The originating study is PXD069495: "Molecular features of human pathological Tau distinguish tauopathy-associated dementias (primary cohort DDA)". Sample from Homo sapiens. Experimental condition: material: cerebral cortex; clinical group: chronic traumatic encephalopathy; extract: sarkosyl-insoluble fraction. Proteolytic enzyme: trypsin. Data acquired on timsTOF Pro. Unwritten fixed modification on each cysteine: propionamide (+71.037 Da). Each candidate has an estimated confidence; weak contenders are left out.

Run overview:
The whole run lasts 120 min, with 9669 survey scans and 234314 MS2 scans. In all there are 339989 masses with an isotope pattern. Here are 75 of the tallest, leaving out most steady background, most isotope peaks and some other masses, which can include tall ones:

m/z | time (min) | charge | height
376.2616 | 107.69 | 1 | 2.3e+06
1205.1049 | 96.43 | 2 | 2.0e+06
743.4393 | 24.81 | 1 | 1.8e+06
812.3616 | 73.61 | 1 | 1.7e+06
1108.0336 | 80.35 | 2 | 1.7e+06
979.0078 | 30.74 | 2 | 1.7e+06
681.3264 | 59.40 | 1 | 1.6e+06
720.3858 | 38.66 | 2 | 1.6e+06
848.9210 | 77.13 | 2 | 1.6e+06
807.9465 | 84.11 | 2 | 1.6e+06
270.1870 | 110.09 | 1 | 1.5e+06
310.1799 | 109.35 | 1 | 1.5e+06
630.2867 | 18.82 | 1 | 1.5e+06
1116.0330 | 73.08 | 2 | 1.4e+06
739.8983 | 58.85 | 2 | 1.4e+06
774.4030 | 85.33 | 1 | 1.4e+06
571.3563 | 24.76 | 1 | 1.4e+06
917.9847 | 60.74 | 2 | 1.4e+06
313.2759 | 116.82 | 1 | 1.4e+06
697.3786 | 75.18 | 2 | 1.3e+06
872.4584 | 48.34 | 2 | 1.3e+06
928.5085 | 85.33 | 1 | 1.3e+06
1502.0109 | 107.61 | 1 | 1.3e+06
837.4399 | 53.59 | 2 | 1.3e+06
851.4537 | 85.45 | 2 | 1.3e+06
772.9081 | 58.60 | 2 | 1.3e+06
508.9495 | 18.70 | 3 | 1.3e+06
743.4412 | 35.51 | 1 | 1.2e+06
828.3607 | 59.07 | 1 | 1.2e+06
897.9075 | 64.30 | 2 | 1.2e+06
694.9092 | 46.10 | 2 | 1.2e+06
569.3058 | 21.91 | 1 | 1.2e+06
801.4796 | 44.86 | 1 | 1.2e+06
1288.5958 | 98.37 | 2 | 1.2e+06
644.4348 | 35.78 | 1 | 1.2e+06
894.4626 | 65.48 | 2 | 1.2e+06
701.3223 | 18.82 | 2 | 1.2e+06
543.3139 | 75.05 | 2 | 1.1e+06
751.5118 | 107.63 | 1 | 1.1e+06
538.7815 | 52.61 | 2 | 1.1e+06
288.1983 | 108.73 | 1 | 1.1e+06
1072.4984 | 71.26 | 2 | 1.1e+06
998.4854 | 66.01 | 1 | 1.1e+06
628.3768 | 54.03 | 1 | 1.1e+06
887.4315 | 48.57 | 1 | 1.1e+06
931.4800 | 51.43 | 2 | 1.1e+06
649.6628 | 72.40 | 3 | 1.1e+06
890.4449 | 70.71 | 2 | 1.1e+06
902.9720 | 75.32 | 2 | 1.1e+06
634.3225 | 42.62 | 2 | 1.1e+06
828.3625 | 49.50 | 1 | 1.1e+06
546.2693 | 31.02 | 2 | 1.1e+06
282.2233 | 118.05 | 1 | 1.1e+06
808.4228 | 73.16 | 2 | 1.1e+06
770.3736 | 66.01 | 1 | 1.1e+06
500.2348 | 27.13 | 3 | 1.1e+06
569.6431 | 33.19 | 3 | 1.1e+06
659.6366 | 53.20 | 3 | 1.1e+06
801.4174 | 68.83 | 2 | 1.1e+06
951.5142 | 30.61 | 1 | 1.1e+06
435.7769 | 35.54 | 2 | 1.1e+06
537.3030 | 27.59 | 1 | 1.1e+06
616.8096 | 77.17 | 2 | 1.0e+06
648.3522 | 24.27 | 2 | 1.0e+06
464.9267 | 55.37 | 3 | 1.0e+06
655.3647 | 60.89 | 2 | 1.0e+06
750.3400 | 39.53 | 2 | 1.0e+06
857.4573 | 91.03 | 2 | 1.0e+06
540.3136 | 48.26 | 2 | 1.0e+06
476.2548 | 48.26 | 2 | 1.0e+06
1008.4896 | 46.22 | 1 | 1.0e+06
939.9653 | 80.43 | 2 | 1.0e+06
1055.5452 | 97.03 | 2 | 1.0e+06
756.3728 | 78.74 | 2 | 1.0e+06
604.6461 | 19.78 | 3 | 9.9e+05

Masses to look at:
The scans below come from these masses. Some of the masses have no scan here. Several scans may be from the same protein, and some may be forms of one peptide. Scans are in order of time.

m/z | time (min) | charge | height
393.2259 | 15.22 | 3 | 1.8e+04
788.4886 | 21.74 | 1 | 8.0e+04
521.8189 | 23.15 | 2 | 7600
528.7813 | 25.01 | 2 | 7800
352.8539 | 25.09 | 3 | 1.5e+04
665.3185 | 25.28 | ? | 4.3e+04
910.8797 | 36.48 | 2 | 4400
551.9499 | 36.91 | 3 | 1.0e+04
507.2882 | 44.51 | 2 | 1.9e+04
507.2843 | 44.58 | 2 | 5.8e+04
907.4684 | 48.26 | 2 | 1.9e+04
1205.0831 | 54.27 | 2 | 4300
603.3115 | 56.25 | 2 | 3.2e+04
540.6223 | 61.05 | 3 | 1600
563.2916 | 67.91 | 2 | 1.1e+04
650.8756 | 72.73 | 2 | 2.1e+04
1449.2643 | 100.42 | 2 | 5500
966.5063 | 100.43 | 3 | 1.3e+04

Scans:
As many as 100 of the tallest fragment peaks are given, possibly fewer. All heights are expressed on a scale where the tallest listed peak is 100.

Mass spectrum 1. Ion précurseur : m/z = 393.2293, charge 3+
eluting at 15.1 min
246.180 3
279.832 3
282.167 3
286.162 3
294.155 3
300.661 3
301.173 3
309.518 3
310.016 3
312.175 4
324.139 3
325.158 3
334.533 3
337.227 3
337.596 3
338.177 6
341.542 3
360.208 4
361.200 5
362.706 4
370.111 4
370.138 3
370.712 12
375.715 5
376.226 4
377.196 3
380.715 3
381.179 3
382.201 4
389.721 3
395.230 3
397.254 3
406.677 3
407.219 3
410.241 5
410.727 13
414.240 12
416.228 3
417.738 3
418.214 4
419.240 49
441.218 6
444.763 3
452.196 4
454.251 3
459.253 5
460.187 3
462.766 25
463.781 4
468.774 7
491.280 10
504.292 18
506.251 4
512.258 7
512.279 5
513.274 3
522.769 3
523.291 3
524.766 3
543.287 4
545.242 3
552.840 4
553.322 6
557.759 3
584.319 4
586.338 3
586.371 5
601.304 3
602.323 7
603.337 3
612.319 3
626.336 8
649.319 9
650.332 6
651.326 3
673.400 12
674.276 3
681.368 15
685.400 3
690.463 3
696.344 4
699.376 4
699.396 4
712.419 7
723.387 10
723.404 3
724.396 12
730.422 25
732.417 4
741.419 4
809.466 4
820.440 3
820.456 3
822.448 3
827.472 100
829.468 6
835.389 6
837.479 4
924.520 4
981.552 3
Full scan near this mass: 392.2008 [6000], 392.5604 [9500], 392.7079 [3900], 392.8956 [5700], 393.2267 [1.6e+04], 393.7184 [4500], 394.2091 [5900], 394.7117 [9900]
Leading candidate: VPGPPGSSRPVK
Estimated confidence: firm
Labelled peaks:
ion	m/z
y2	246.180
y5	586.371
y6	673.400
y7	730.422
y8	827.472
y8(2+)	414.240
y9	924.520
y9(2+)	462.766
y10	981.552
y10(2+)	491.280
y11(3+)	360.208
y7-18	712.419
y8-18	809.466
y9-17(2+)	454.251

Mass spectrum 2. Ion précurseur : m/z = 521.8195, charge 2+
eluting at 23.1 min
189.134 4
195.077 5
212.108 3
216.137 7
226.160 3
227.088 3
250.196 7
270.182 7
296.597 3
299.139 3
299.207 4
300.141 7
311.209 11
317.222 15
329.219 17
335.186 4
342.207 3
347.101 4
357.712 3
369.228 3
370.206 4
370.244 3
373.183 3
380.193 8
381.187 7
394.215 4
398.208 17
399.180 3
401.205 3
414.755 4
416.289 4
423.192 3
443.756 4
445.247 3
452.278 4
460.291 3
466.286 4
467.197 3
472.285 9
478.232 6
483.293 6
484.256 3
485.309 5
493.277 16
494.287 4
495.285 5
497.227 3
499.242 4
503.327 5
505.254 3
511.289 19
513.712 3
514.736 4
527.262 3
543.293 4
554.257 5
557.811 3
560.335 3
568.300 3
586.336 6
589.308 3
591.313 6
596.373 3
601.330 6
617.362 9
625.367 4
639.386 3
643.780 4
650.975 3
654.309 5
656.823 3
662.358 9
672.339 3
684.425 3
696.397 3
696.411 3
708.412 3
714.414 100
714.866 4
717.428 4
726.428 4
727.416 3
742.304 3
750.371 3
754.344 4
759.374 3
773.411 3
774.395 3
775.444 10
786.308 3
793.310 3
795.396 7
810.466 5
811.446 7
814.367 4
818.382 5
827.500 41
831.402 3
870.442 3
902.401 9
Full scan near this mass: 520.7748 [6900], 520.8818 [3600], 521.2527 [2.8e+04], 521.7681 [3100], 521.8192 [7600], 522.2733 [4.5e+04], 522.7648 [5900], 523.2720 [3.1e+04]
Leading candidate: SKLPNSVLGK
Estimated confidence: firm
Labelled peaks:
ion	m/z
y3	317.222
y4	416.289
y5	503.327
y6	617.362
y7	714.414
y7(2+)	357.712
y8	827.500
b2	216.137
b3	329.219
b7	726.428
y3-18	299.207
y5-18	485.309
y7-18	696.397
y8-17	810.466
b3-18	311.209
b7-18	708.412
internal VLG	270.182
internal PNS	299.139
internal PNSV	398.208
internal PNSVL	511.289

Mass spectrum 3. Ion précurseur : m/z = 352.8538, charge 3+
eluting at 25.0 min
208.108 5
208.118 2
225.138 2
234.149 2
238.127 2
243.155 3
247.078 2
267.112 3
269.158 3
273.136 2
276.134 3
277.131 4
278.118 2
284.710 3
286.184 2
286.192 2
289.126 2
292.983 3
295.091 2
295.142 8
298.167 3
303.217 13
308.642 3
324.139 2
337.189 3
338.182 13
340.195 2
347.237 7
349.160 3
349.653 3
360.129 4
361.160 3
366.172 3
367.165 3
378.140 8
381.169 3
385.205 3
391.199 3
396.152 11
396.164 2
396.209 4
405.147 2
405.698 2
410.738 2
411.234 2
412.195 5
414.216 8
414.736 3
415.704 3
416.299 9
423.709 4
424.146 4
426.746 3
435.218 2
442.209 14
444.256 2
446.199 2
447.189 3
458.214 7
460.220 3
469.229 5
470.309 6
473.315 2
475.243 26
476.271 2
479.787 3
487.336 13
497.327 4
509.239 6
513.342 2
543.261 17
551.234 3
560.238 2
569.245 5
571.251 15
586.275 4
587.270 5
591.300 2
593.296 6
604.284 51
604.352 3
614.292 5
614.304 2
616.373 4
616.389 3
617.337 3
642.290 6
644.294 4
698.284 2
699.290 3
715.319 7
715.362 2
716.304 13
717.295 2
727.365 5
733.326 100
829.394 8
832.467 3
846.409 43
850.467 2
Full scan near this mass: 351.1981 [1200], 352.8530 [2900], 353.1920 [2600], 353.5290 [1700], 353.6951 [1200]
Leading candidate: LPLEEHYR
Estimated confidence: firm
Labelled peaks:
ion	m/z
y2	338.182
y3	475.243
y3(2+)	238.127
y4	604.284
y5	733.326
y5(2+)	367.165
y6	846.409
y6(2+)	423.709
y3-17	458.214
y4-18	586.275
y5-18	715.319
y5-17	716.304
internal EEH-18	378.140
internal EEH	396.152
internal PLEE	469.229
internal LEEH	509.239

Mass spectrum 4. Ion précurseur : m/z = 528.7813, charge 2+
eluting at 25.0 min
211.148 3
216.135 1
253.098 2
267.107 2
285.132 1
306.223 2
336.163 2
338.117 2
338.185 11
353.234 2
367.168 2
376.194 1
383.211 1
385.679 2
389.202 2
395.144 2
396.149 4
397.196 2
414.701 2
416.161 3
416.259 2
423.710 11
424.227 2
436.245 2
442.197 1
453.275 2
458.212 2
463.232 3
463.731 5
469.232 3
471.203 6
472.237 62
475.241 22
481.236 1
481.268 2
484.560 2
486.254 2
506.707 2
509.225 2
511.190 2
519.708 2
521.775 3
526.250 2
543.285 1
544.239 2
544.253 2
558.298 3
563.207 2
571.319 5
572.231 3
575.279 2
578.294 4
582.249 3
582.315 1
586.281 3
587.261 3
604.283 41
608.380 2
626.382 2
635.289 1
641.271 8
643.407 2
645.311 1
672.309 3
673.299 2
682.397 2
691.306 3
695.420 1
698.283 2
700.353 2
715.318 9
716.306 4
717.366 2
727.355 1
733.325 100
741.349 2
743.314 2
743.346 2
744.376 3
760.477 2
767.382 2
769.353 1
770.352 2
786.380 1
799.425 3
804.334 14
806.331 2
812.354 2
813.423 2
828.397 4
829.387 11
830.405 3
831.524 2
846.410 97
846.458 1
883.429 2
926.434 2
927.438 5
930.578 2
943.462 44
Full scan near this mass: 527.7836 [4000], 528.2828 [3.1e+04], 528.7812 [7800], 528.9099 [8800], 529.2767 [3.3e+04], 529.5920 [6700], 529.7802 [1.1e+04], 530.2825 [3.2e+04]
The same neutral mass as scan 3, in a different charge state and at about the same time. Shared peaks include that scan's y2, y3, y4, y5, y5(2+), y6 and y6(2+).
Leading candidate: LPLEEHYR
Estimated confidence: firm
Labelled peaks:
ion	m/z
y2	338.185
y3	475.241
y4	604.283
y5	733.325
y5(2+)	367.168
y6	846.410
y6(2+)	423.710
y7	943.462
y7(2+)	472.237
b2	211.148
b4	453.275
b5	582.315
y3-17	458.212
y4-18	586.281
y4-17	587.261
y5-18	715.318
y5-17	716.306
y6-18	828.397
y6-17	829.387
y6-18(2+)	414.701
y7-17	926.434
y7-18(2+)	463.232
y7-17(2+)	463.731
b3-18	306.223
internal EH	267.107
internal PLEE	469.232
internal PLEEHY	769.353

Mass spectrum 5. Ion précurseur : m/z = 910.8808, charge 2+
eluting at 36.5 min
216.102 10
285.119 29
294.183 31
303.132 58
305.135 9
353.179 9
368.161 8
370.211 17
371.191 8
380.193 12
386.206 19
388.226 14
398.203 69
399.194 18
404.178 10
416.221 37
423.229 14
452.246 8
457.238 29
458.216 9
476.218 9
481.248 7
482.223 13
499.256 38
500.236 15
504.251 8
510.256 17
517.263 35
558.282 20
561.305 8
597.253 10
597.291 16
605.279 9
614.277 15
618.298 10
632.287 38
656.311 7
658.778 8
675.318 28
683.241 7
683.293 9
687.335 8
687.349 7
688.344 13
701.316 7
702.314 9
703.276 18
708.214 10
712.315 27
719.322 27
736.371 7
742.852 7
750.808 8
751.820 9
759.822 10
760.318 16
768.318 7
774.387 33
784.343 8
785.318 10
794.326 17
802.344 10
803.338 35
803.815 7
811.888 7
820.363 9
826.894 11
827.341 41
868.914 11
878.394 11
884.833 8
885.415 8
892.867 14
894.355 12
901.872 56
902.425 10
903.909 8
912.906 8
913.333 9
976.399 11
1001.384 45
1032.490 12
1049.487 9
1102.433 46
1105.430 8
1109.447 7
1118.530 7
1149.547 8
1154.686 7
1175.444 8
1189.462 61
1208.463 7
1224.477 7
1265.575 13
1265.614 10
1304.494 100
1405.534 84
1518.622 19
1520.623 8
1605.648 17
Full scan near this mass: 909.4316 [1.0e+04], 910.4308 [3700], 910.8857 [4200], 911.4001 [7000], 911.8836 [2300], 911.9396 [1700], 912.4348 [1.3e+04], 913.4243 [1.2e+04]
Leading candidate: TNSLTDSTCDDSSEFK
Estimated confidence: firm
Labelled peaks:
ion	m/z
y2	294.183
y3	423.229
y4	510.256
y5	597.291
y6	712.315
y7	827.341
y8	1001.384
y9	1102.433
y10	1189.462
y11	1304.494
y12	1405.534
y12(2+)	703.276
y13	1518.622
y13(2+)	759.822
y14	1605.648
y14(2+)	803.338
b2	216.102
b3	303.132
b4	416.221
b5	517.263
b6	632.287
b7	719.322
b8	820.363
b10	1109.447
b11	1224.477
y13-18(2+)	750.808
y14-18(2+)	794.326
b3-18	285.119
b4-18	398.203
b4-17	399.194
b5-18	499.256
b5-17	500.236
b6-18	614.277
b7-18	701.316
b8-18	802.344
b9-18	976.399
precursor-18(2+)	901.872
y13(2+) iso1	760.318

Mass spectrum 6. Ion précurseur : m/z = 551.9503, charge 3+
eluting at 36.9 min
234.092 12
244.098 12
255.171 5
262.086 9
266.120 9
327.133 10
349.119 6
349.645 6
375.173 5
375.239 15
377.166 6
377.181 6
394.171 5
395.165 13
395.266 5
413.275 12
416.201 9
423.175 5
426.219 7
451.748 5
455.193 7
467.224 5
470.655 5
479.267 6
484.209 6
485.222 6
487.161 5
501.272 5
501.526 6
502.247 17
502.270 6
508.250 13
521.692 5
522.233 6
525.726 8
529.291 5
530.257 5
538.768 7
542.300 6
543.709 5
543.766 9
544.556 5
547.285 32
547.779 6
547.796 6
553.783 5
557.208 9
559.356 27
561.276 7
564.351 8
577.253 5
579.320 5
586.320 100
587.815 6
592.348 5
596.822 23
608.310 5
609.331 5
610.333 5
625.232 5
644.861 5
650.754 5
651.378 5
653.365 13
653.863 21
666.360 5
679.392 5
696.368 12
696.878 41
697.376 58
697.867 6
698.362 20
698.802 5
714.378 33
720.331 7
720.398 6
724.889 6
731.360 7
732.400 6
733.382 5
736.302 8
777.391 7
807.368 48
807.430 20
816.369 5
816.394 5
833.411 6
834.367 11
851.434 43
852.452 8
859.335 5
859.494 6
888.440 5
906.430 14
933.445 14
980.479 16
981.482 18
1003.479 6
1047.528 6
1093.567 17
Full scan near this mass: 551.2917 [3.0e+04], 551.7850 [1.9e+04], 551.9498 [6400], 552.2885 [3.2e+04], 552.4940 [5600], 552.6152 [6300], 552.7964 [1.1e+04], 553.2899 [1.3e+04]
Leading candidate: SCSLVLEHQPDNIK
Estimated confidence: firm
Labelled peaks:
ion	m/z
y5	586.320
y6	714.378
y7	851.434
y7(2+)	426.219
y8	980.479
y9	1093.567
y9(2+)	547.285
y10(2+)	596.822
y11(2+)	653.365
y12(2+)	696.878
b2	262.086
b3	349.119
b5	561.276
y6-18	696.368
y9-17(2+)	538.768
y10-18(2+)	587.815
a2	234.092
internal CSL	375.173
internal EHQ	395.165
internal SLVL	413.275
internal LEHQ	508.250
y11(2+) iso1	653.863
y12(2+) iso1	697.376
y8 iso1	981.482

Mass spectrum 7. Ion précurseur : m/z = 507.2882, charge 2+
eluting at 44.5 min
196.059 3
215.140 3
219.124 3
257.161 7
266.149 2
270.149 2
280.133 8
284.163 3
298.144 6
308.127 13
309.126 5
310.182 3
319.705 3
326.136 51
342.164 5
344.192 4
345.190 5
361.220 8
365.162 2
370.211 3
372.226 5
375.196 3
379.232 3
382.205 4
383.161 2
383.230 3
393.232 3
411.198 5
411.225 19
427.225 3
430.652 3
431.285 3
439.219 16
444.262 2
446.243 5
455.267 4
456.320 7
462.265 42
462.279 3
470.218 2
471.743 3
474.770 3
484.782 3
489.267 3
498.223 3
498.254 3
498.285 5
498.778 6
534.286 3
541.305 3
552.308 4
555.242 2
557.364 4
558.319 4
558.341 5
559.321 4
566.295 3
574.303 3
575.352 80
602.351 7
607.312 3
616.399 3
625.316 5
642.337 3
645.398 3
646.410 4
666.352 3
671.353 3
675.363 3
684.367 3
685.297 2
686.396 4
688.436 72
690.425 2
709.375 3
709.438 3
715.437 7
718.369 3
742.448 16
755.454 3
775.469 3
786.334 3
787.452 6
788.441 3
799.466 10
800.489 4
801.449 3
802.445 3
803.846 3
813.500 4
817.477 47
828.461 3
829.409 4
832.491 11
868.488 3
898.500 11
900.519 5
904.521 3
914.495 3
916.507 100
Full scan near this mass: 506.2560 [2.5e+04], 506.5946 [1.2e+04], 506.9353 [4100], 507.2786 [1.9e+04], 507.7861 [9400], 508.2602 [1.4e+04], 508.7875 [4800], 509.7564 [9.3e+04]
Leading candidate: none found

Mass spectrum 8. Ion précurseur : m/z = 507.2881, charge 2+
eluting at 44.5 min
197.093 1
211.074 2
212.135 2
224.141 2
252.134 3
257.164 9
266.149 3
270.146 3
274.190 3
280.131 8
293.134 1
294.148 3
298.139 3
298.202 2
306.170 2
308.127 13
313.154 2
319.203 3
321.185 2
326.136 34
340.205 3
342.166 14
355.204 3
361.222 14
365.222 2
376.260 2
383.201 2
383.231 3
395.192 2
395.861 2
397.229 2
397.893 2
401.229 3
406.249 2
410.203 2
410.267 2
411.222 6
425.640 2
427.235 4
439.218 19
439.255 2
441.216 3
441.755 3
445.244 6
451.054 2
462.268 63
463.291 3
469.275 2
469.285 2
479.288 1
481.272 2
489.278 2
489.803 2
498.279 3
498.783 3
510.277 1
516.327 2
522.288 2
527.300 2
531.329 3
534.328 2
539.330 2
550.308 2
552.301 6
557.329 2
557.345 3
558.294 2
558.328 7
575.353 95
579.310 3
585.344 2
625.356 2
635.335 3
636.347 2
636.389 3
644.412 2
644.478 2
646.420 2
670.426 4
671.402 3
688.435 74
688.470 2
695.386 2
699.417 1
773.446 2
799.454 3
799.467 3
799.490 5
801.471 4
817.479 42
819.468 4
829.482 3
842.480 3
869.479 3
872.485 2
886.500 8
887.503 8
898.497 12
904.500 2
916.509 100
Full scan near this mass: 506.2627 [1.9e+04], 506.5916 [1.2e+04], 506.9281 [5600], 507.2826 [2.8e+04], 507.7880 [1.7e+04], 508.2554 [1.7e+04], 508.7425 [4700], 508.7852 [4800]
Leading candidate: none found

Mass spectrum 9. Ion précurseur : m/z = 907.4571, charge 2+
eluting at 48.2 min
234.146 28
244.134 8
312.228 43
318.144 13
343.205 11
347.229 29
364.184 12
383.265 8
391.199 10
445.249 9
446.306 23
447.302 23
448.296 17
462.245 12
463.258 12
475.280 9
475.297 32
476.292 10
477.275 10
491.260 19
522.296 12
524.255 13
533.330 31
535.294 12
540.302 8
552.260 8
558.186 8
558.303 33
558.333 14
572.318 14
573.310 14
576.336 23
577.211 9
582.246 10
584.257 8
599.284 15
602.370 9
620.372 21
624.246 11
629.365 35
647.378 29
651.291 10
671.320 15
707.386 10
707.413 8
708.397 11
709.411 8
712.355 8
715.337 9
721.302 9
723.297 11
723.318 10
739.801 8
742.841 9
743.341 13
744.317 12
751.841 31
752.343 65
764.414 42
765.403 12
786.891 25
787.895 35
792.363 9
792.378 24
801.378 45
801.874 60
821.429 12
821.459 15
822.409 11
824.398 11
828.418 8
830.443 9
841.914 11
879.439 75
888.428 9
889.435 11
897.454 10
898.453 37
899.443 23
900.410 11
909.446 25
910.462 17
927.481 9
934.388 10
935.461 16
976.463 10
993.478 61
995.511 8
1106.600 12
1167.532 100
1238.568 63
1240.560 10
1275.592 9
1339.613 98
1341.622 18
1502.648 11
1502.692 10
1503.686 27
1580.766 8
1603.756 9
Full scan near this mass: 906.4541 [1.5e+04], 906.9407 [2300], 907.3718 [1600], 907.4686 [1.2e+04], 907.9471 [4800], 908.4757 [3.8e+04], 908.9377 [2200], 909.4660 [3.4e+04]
Leading candidate: IVVYTACNN[+0.9840]GSSSVISK
Estimated confidence: firm
Labelled peaks:
ion	m/z
y2	234.146
y3	347.229
y4	446.306
y5	533.330
y6	620.372
y7	707.386
y8	764.414
y9	879.439
y10	993.478
y11	1167.532
y12	1238.568
y13	1339.613
y14	1502.692
y14(2+)	751.841
y15(2+)	801.378
b3	312.228
b4	475.297
b5	576.336
b6	647.378
b7	821.429
b8	935.461
b15	1580.766
y10-17	976.463
y14-18(2+)	742.841
y14-17(2+)	743.341
y15-18(2+)	792.378
y16-18(2+)	841.914
b5-18	558.333
b6-18	629.365
precursor-18(2+)	898.453
internal VYT	364.184
internal VVYT	463.258
y15(2+) iso1	801.874

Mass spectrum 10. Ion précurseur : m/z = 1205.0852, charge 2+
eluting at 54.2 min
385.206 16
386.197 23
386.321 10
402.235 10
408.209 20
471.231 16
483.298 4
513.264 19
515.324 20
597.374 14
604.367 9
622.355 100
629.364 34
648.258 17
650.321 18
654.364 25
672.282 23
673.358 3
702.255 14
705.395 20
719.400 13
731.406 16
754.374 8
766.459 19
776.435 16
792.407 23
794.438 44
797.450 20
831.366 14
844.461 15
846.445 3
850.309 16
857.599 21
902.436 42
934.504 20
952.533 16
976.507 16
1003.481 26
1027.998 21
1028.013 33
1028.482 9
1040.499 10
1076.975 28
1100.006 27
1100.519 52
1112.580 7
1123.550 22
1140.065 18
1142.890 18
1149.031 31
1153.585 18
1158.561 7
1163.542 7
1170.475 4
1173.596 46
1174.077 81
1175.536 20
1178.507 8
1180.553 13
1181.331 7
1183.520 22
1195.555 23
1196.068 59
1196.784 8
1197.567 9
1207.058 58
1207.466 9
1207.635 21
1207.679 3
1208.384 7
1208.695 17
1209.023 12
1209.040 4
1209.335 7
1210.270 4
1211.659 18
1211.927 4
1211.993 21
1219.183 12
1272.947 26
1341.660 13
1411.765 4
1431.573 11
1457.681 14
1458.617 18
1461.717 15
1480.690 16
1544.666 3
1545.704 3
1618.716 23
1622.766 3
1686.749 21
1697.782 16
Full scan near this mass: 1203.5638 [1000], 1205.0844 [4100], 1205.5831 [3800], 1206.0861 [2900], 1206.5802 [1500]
Leading candidate: IPGSPAVTAASSNTDM[+15.9949]TYGGLASPK
Estimated confidence: firm
Labelled peaks:
ion	m/z
y4	402.235
y5	515.324
y7	629.364
y10	1040.499
y14	1457.681
y15	1544.666
y17	1686.749
y21(2+)	1027.998
y23(2+)	1100.006
b7	622.355
b9	794.438
b13	1153.585
y4-17	385.206
y10-64	976.507
y15-64	1480.690
y17-64	1622.766
b8-18	705.395
b9-18	776.435
b11-18	934.504
precursor-18(2+)	1196.068

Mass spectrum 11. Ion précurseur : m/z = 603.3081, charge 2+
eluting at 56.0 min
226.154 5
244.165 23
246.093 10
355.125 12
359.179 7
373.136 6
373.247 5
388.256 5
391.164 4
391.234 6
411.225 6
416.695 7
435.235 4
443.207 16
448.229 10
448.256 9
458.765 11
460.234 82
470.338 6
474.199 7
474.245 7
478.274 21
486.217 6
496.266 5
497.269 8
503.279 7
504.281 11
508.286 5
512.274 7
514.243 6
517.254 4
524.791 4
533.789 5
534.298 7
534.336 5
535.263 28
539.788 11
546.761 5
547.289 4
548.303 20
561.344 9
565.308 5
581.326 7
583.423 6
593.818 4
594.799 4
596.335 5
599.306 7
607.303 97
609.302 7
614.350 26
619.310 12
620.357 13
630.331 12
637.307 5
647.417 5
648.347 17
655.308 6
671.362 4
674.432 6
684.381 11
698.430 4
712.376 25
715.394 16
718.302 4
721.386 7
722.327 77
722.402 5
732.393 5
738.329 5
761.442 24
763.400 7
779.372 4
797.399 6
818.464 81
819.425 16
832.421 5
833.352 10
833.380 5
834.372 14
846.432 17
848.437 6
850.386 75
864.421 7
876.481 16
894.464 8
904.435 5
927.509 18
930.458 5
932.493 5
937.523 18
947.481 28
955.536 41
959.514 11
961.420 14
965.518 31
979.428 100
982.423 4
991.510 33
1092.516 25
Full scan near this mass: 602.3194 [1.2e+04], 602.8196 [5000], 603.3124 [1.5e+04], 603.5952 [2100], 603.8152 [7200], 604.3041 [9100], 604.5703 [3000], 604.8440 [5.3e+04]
Leading candidate: LIEQDFPGMR
Estimated confidence: tentative
Next best: LLEQDFPGMR - tentative
Mass alone cannot separate the I and L versions.
Labelled peaks under the best match:
ion	m/z
y4	460.234
y5	607.303
y6	722.327
y7	850.386
y8	979.428
y9	1092.516
y9(2+)	546.761
b5	599.306
y4-17	443.207
y7-17	833.352
y7-18(2+)	416.695
y8-18	961.420
internal EQD-18	355.125
internal EQD	373.136
internal QDF	391.164
internal IEQD	486.217

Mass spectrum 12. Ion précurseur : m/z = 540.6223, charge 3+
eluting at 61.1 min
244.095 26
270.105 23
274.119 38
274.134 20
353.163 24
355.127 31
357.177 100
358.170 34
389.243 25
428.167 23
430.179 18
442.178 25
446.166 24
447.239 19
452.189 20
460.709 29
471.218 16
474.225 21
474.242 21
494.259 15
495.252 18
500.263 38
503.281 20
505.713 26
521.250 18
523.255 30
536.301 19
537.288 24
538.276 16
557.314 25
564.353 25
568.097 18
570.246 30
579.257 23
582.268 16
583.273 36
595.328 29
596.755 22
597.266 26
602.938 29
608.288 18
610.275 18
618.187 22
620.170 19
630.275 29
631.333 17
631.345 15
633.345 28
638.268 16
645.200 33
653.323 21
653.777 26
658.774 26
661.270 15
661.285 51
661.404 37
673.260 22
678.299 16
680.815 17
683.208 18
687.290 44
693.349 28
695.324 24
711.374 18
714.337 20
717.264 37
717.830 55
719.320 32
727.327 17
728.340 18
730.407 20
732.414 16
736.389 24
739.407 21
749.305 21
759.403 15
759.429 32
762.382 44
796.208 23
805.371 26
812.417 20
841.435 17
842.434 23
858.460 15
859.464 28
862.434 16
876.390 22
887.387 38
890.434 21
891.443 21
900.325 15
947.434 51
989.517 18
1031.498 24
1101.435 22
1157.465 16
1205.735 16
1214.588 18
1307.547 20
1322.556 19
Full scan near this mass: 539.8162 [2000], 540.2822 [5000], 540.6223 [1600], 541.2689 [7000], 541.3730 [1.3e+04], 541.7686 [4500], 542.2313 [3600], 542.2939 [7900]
Leading candidate: N[+0.9840]GLHLPEQVQNEIK
Estimated confidence: tentative
Labelled peaks:
ion	m/z
y3	389.243
y4	503.281
y5	631.345
y6	730.407
y7	858.460
y8(2+)	494.259
b6	633.345
b7	762.382
b8	890.434
b9	989.517
b9(2+)	495.252
b12(2+)	680.815
y7-17	841.435
b11-17	1214.588
a8	862.434
b8 iso1	891.443

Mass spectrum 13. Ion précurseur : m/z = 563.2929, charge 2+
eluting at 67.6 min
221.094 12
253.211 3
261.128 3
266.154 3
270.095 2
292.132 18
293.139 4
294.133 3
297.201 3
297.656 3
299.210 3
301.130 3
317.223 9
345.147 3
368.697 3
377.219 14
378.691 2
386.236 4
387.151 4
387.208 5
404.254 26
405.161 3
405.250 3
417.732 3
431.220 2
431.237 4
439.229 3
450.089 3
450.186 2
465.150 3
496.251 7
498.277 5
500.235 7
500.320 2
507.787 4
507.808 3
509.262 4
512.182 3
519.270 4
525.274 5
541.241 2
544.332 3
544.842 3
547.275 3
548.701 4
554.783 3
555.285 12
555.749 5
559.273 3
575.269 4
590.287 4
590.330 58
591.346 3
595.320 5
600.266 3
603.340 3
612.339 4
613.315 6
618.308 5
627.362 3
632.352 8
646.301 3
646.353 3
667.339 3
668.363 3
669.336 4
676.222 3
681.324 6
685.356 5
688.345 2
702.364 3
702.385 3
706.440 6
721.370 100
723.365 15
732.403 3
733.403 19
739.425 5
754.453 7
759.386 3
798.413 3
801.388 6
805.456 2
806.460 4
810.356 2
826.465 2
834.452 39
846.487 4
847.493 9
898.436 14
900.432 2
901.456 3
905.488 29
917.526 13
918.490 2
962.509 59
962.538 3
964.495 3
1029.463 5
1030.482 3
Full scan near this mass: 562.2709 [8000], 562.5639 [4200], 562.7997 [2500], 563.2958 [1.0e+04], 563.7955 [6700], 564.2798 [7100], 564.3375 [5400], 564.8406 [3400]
Leading candidate: YGALMWSLGK
Estimated confidence: firm
Labelled peaks:
ion	m/z
y3	317.223
y4	404.254
y5	590.330
y6	721.370
y7	834.452
y7(2+)	417.732
y8	905.488
y9	962.509
b2	221.094
b3	292.132
y3-18	299.210
y4-18	386.236
b4-18	387.208
precursor-17(2+)	554.783
internal MWS-18	387.151
internal MWS	405.161

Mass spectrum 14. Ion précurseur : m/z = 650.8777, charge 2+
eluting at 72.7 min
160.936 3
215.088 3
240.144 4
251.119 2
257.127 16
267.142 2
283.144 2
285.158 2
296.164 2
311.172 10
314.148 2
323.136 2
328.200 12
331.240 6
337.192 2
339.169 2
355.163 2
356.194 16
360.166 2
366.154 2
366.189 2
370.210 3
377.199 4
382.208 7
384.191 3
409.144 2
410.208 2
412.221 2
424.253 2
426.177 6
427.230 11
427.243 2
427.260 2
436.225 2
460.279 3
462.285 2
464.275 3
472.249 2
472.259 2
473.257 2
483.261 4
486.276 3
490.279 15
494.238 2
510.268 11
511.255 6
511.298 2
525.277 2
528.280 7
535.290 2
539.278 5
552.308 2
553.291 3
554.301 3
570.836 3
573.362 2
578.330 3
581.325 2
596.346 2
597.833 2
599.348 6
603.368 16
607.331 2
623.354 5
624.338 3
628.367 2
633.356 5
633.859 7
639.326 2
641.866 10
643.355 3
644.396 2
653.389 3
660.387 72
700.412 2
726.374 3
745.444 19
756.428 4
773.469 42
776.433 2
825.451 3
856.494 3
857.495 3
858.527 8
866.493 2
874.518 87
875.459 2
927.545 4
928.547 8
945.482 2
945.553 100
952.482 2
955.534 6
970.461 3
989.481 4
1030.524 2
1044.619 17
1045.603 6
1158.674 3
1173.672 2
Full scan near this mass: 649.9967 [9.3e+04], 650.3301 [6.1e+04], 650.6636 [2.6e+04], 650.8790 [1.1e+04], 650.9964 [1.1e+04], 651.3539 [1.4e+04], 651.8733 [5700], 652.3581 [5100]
Leading candidate: QQWITALELAK
Estimated confidence: good
Labelled peaks:
ion	m/z
y3	331.240
y4	460.279
y5	573.362
y6	644.396
y7	745.444
y8	858.527
y9	1044.619
b2	257.127
y10-17(2+)	578.330
b3-17	426.177
b5-18	639.326
b8-18	952.482
precursor-18(2+)	641.866

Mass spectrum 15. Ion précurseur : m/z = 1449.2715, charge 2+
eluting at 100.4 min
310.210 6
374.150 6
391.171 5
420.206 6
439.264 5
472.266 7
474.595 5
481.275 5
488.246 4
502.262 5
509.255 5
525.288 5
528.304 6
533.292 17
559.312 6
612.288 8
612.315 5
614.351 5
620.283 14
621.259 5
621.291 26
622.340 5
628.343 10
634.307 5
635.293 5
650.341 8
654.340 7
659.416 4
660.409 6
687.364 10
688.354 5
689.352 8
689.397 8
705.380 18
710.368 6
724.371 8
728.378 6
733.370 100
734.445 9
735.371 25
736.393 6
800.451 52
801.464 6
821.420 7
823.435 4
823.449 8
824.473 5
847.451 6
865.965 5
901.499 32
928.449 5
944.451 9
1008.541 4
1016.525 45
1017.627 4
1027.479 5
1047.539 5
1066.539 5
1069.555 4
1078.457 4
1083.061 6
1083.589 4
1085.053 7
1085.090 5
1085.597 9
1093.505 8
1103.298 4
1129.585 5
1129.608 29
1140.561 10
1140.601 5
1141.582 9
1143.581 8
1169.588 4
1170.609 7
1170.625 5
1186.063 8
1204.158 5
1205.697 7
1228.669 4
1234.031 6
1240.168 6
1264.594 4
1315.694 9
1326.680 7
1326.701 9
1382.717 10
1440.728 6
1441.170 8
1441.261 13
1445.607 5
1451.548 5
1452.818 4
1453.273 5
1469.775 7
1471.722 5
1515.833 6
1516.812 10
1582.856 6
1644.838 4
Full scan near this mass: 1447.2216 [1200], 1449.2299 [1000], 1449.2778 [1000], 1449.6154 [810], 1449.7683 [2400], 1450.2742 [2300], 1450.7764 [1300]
Leading candidate: FVCAQLPNPVLESISVIDTPGILSGEK
Estimated confidence: firm
Labelled peaks:
ion	m/z
y4	420.206
y5	533.292
y8	800.451
y9	901.499
y10	1016.525
y11	1129.608
y12	1228.669
y13	1315.694
y15	1515.833
y16	1644.838
b5	620.283
b6	733.370
b8	944.451
b10	1140.601
b12	1382.717
b13	1469.775
b14	1582.856
a6	705.380
precursor-17(2+)	1440.728
internal PVL	310.210
internal CAQ	374.150

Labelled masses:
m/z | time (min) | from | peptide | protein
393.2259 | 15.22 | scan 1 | VPGPPGSSRPVK | FKBP8
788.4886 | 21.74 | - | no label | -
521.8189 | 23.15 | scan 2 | SKLPNSVLGK | EHD3 (or a close relative)
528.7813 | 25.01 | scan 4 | LPLEEHYR | EHD3 (or a close relative)
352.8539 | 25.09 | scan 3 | LPLEEHYR | EHD3 (or a close relative)
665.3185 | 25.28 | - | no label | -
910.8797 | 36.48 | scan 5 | TNSLTDSTCDDSSEFK | MYCBP2
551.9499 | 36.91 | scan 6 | SCSLVLEHQPDNIK | FKBP8
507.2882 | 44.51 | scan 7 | no label | -
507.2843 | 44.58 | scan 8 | no label | -
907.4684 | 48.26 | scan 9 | IVVYTACNN[+0.9840]GSSSVISK | MYCBP2
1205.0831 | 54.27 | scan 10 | IPGSPAVTAASSNTDM[+15.9949]TYGGLASPK | MYCBP2
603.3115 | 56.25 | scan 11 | LIEQDFPGMR (I or L uncertain) | EHD3 (or a close relative)
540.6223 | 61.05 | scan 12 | N[+0.9840]GLHLPEQVQNEIK (only a guess) | NLN, if the peptide is right
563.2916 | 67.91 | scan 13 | YGALMWSLGK | EHD3 (or a close relative)
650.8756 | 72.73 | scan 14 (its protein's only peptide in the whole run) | QQWITALELAK | OSBP2 (rests on one peptide)
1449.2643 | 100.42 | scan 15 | FVCAQLPNPVLESISVIDTPGILSGEK | EHD3
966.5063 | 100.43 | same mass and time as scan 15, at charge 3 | FVCAQLPNPVLESISVIDTPGILSGEK | EHD3

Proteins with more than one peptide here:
- Scans 1 and 6: 2 peptides of Peptidyl-prolyl cis-trans isomerase FKBP8 (FKBP8, Q14318). These scans cover residues 108-119 and 294-307 of its 412 residues.
- Scans 2, 3, 4, 11, 13 and 15: 5 peptides of EH domain-containing protein 3 (EHD3, Q9NZN3). These scans cover residues 34-41, 78-87, 136-162, 233-242 and 474-483 of its 535 residues. 4 of the peptides could also come from a close relative.
- Scans 5, 9 and 10: 3 peptides of E3 ubiquitin-protein ligase MYCBP2 (MYCBP2, O75592). These scans cover residues 639-655, 2331-2355 and 2943-2958 of its 4678 residues.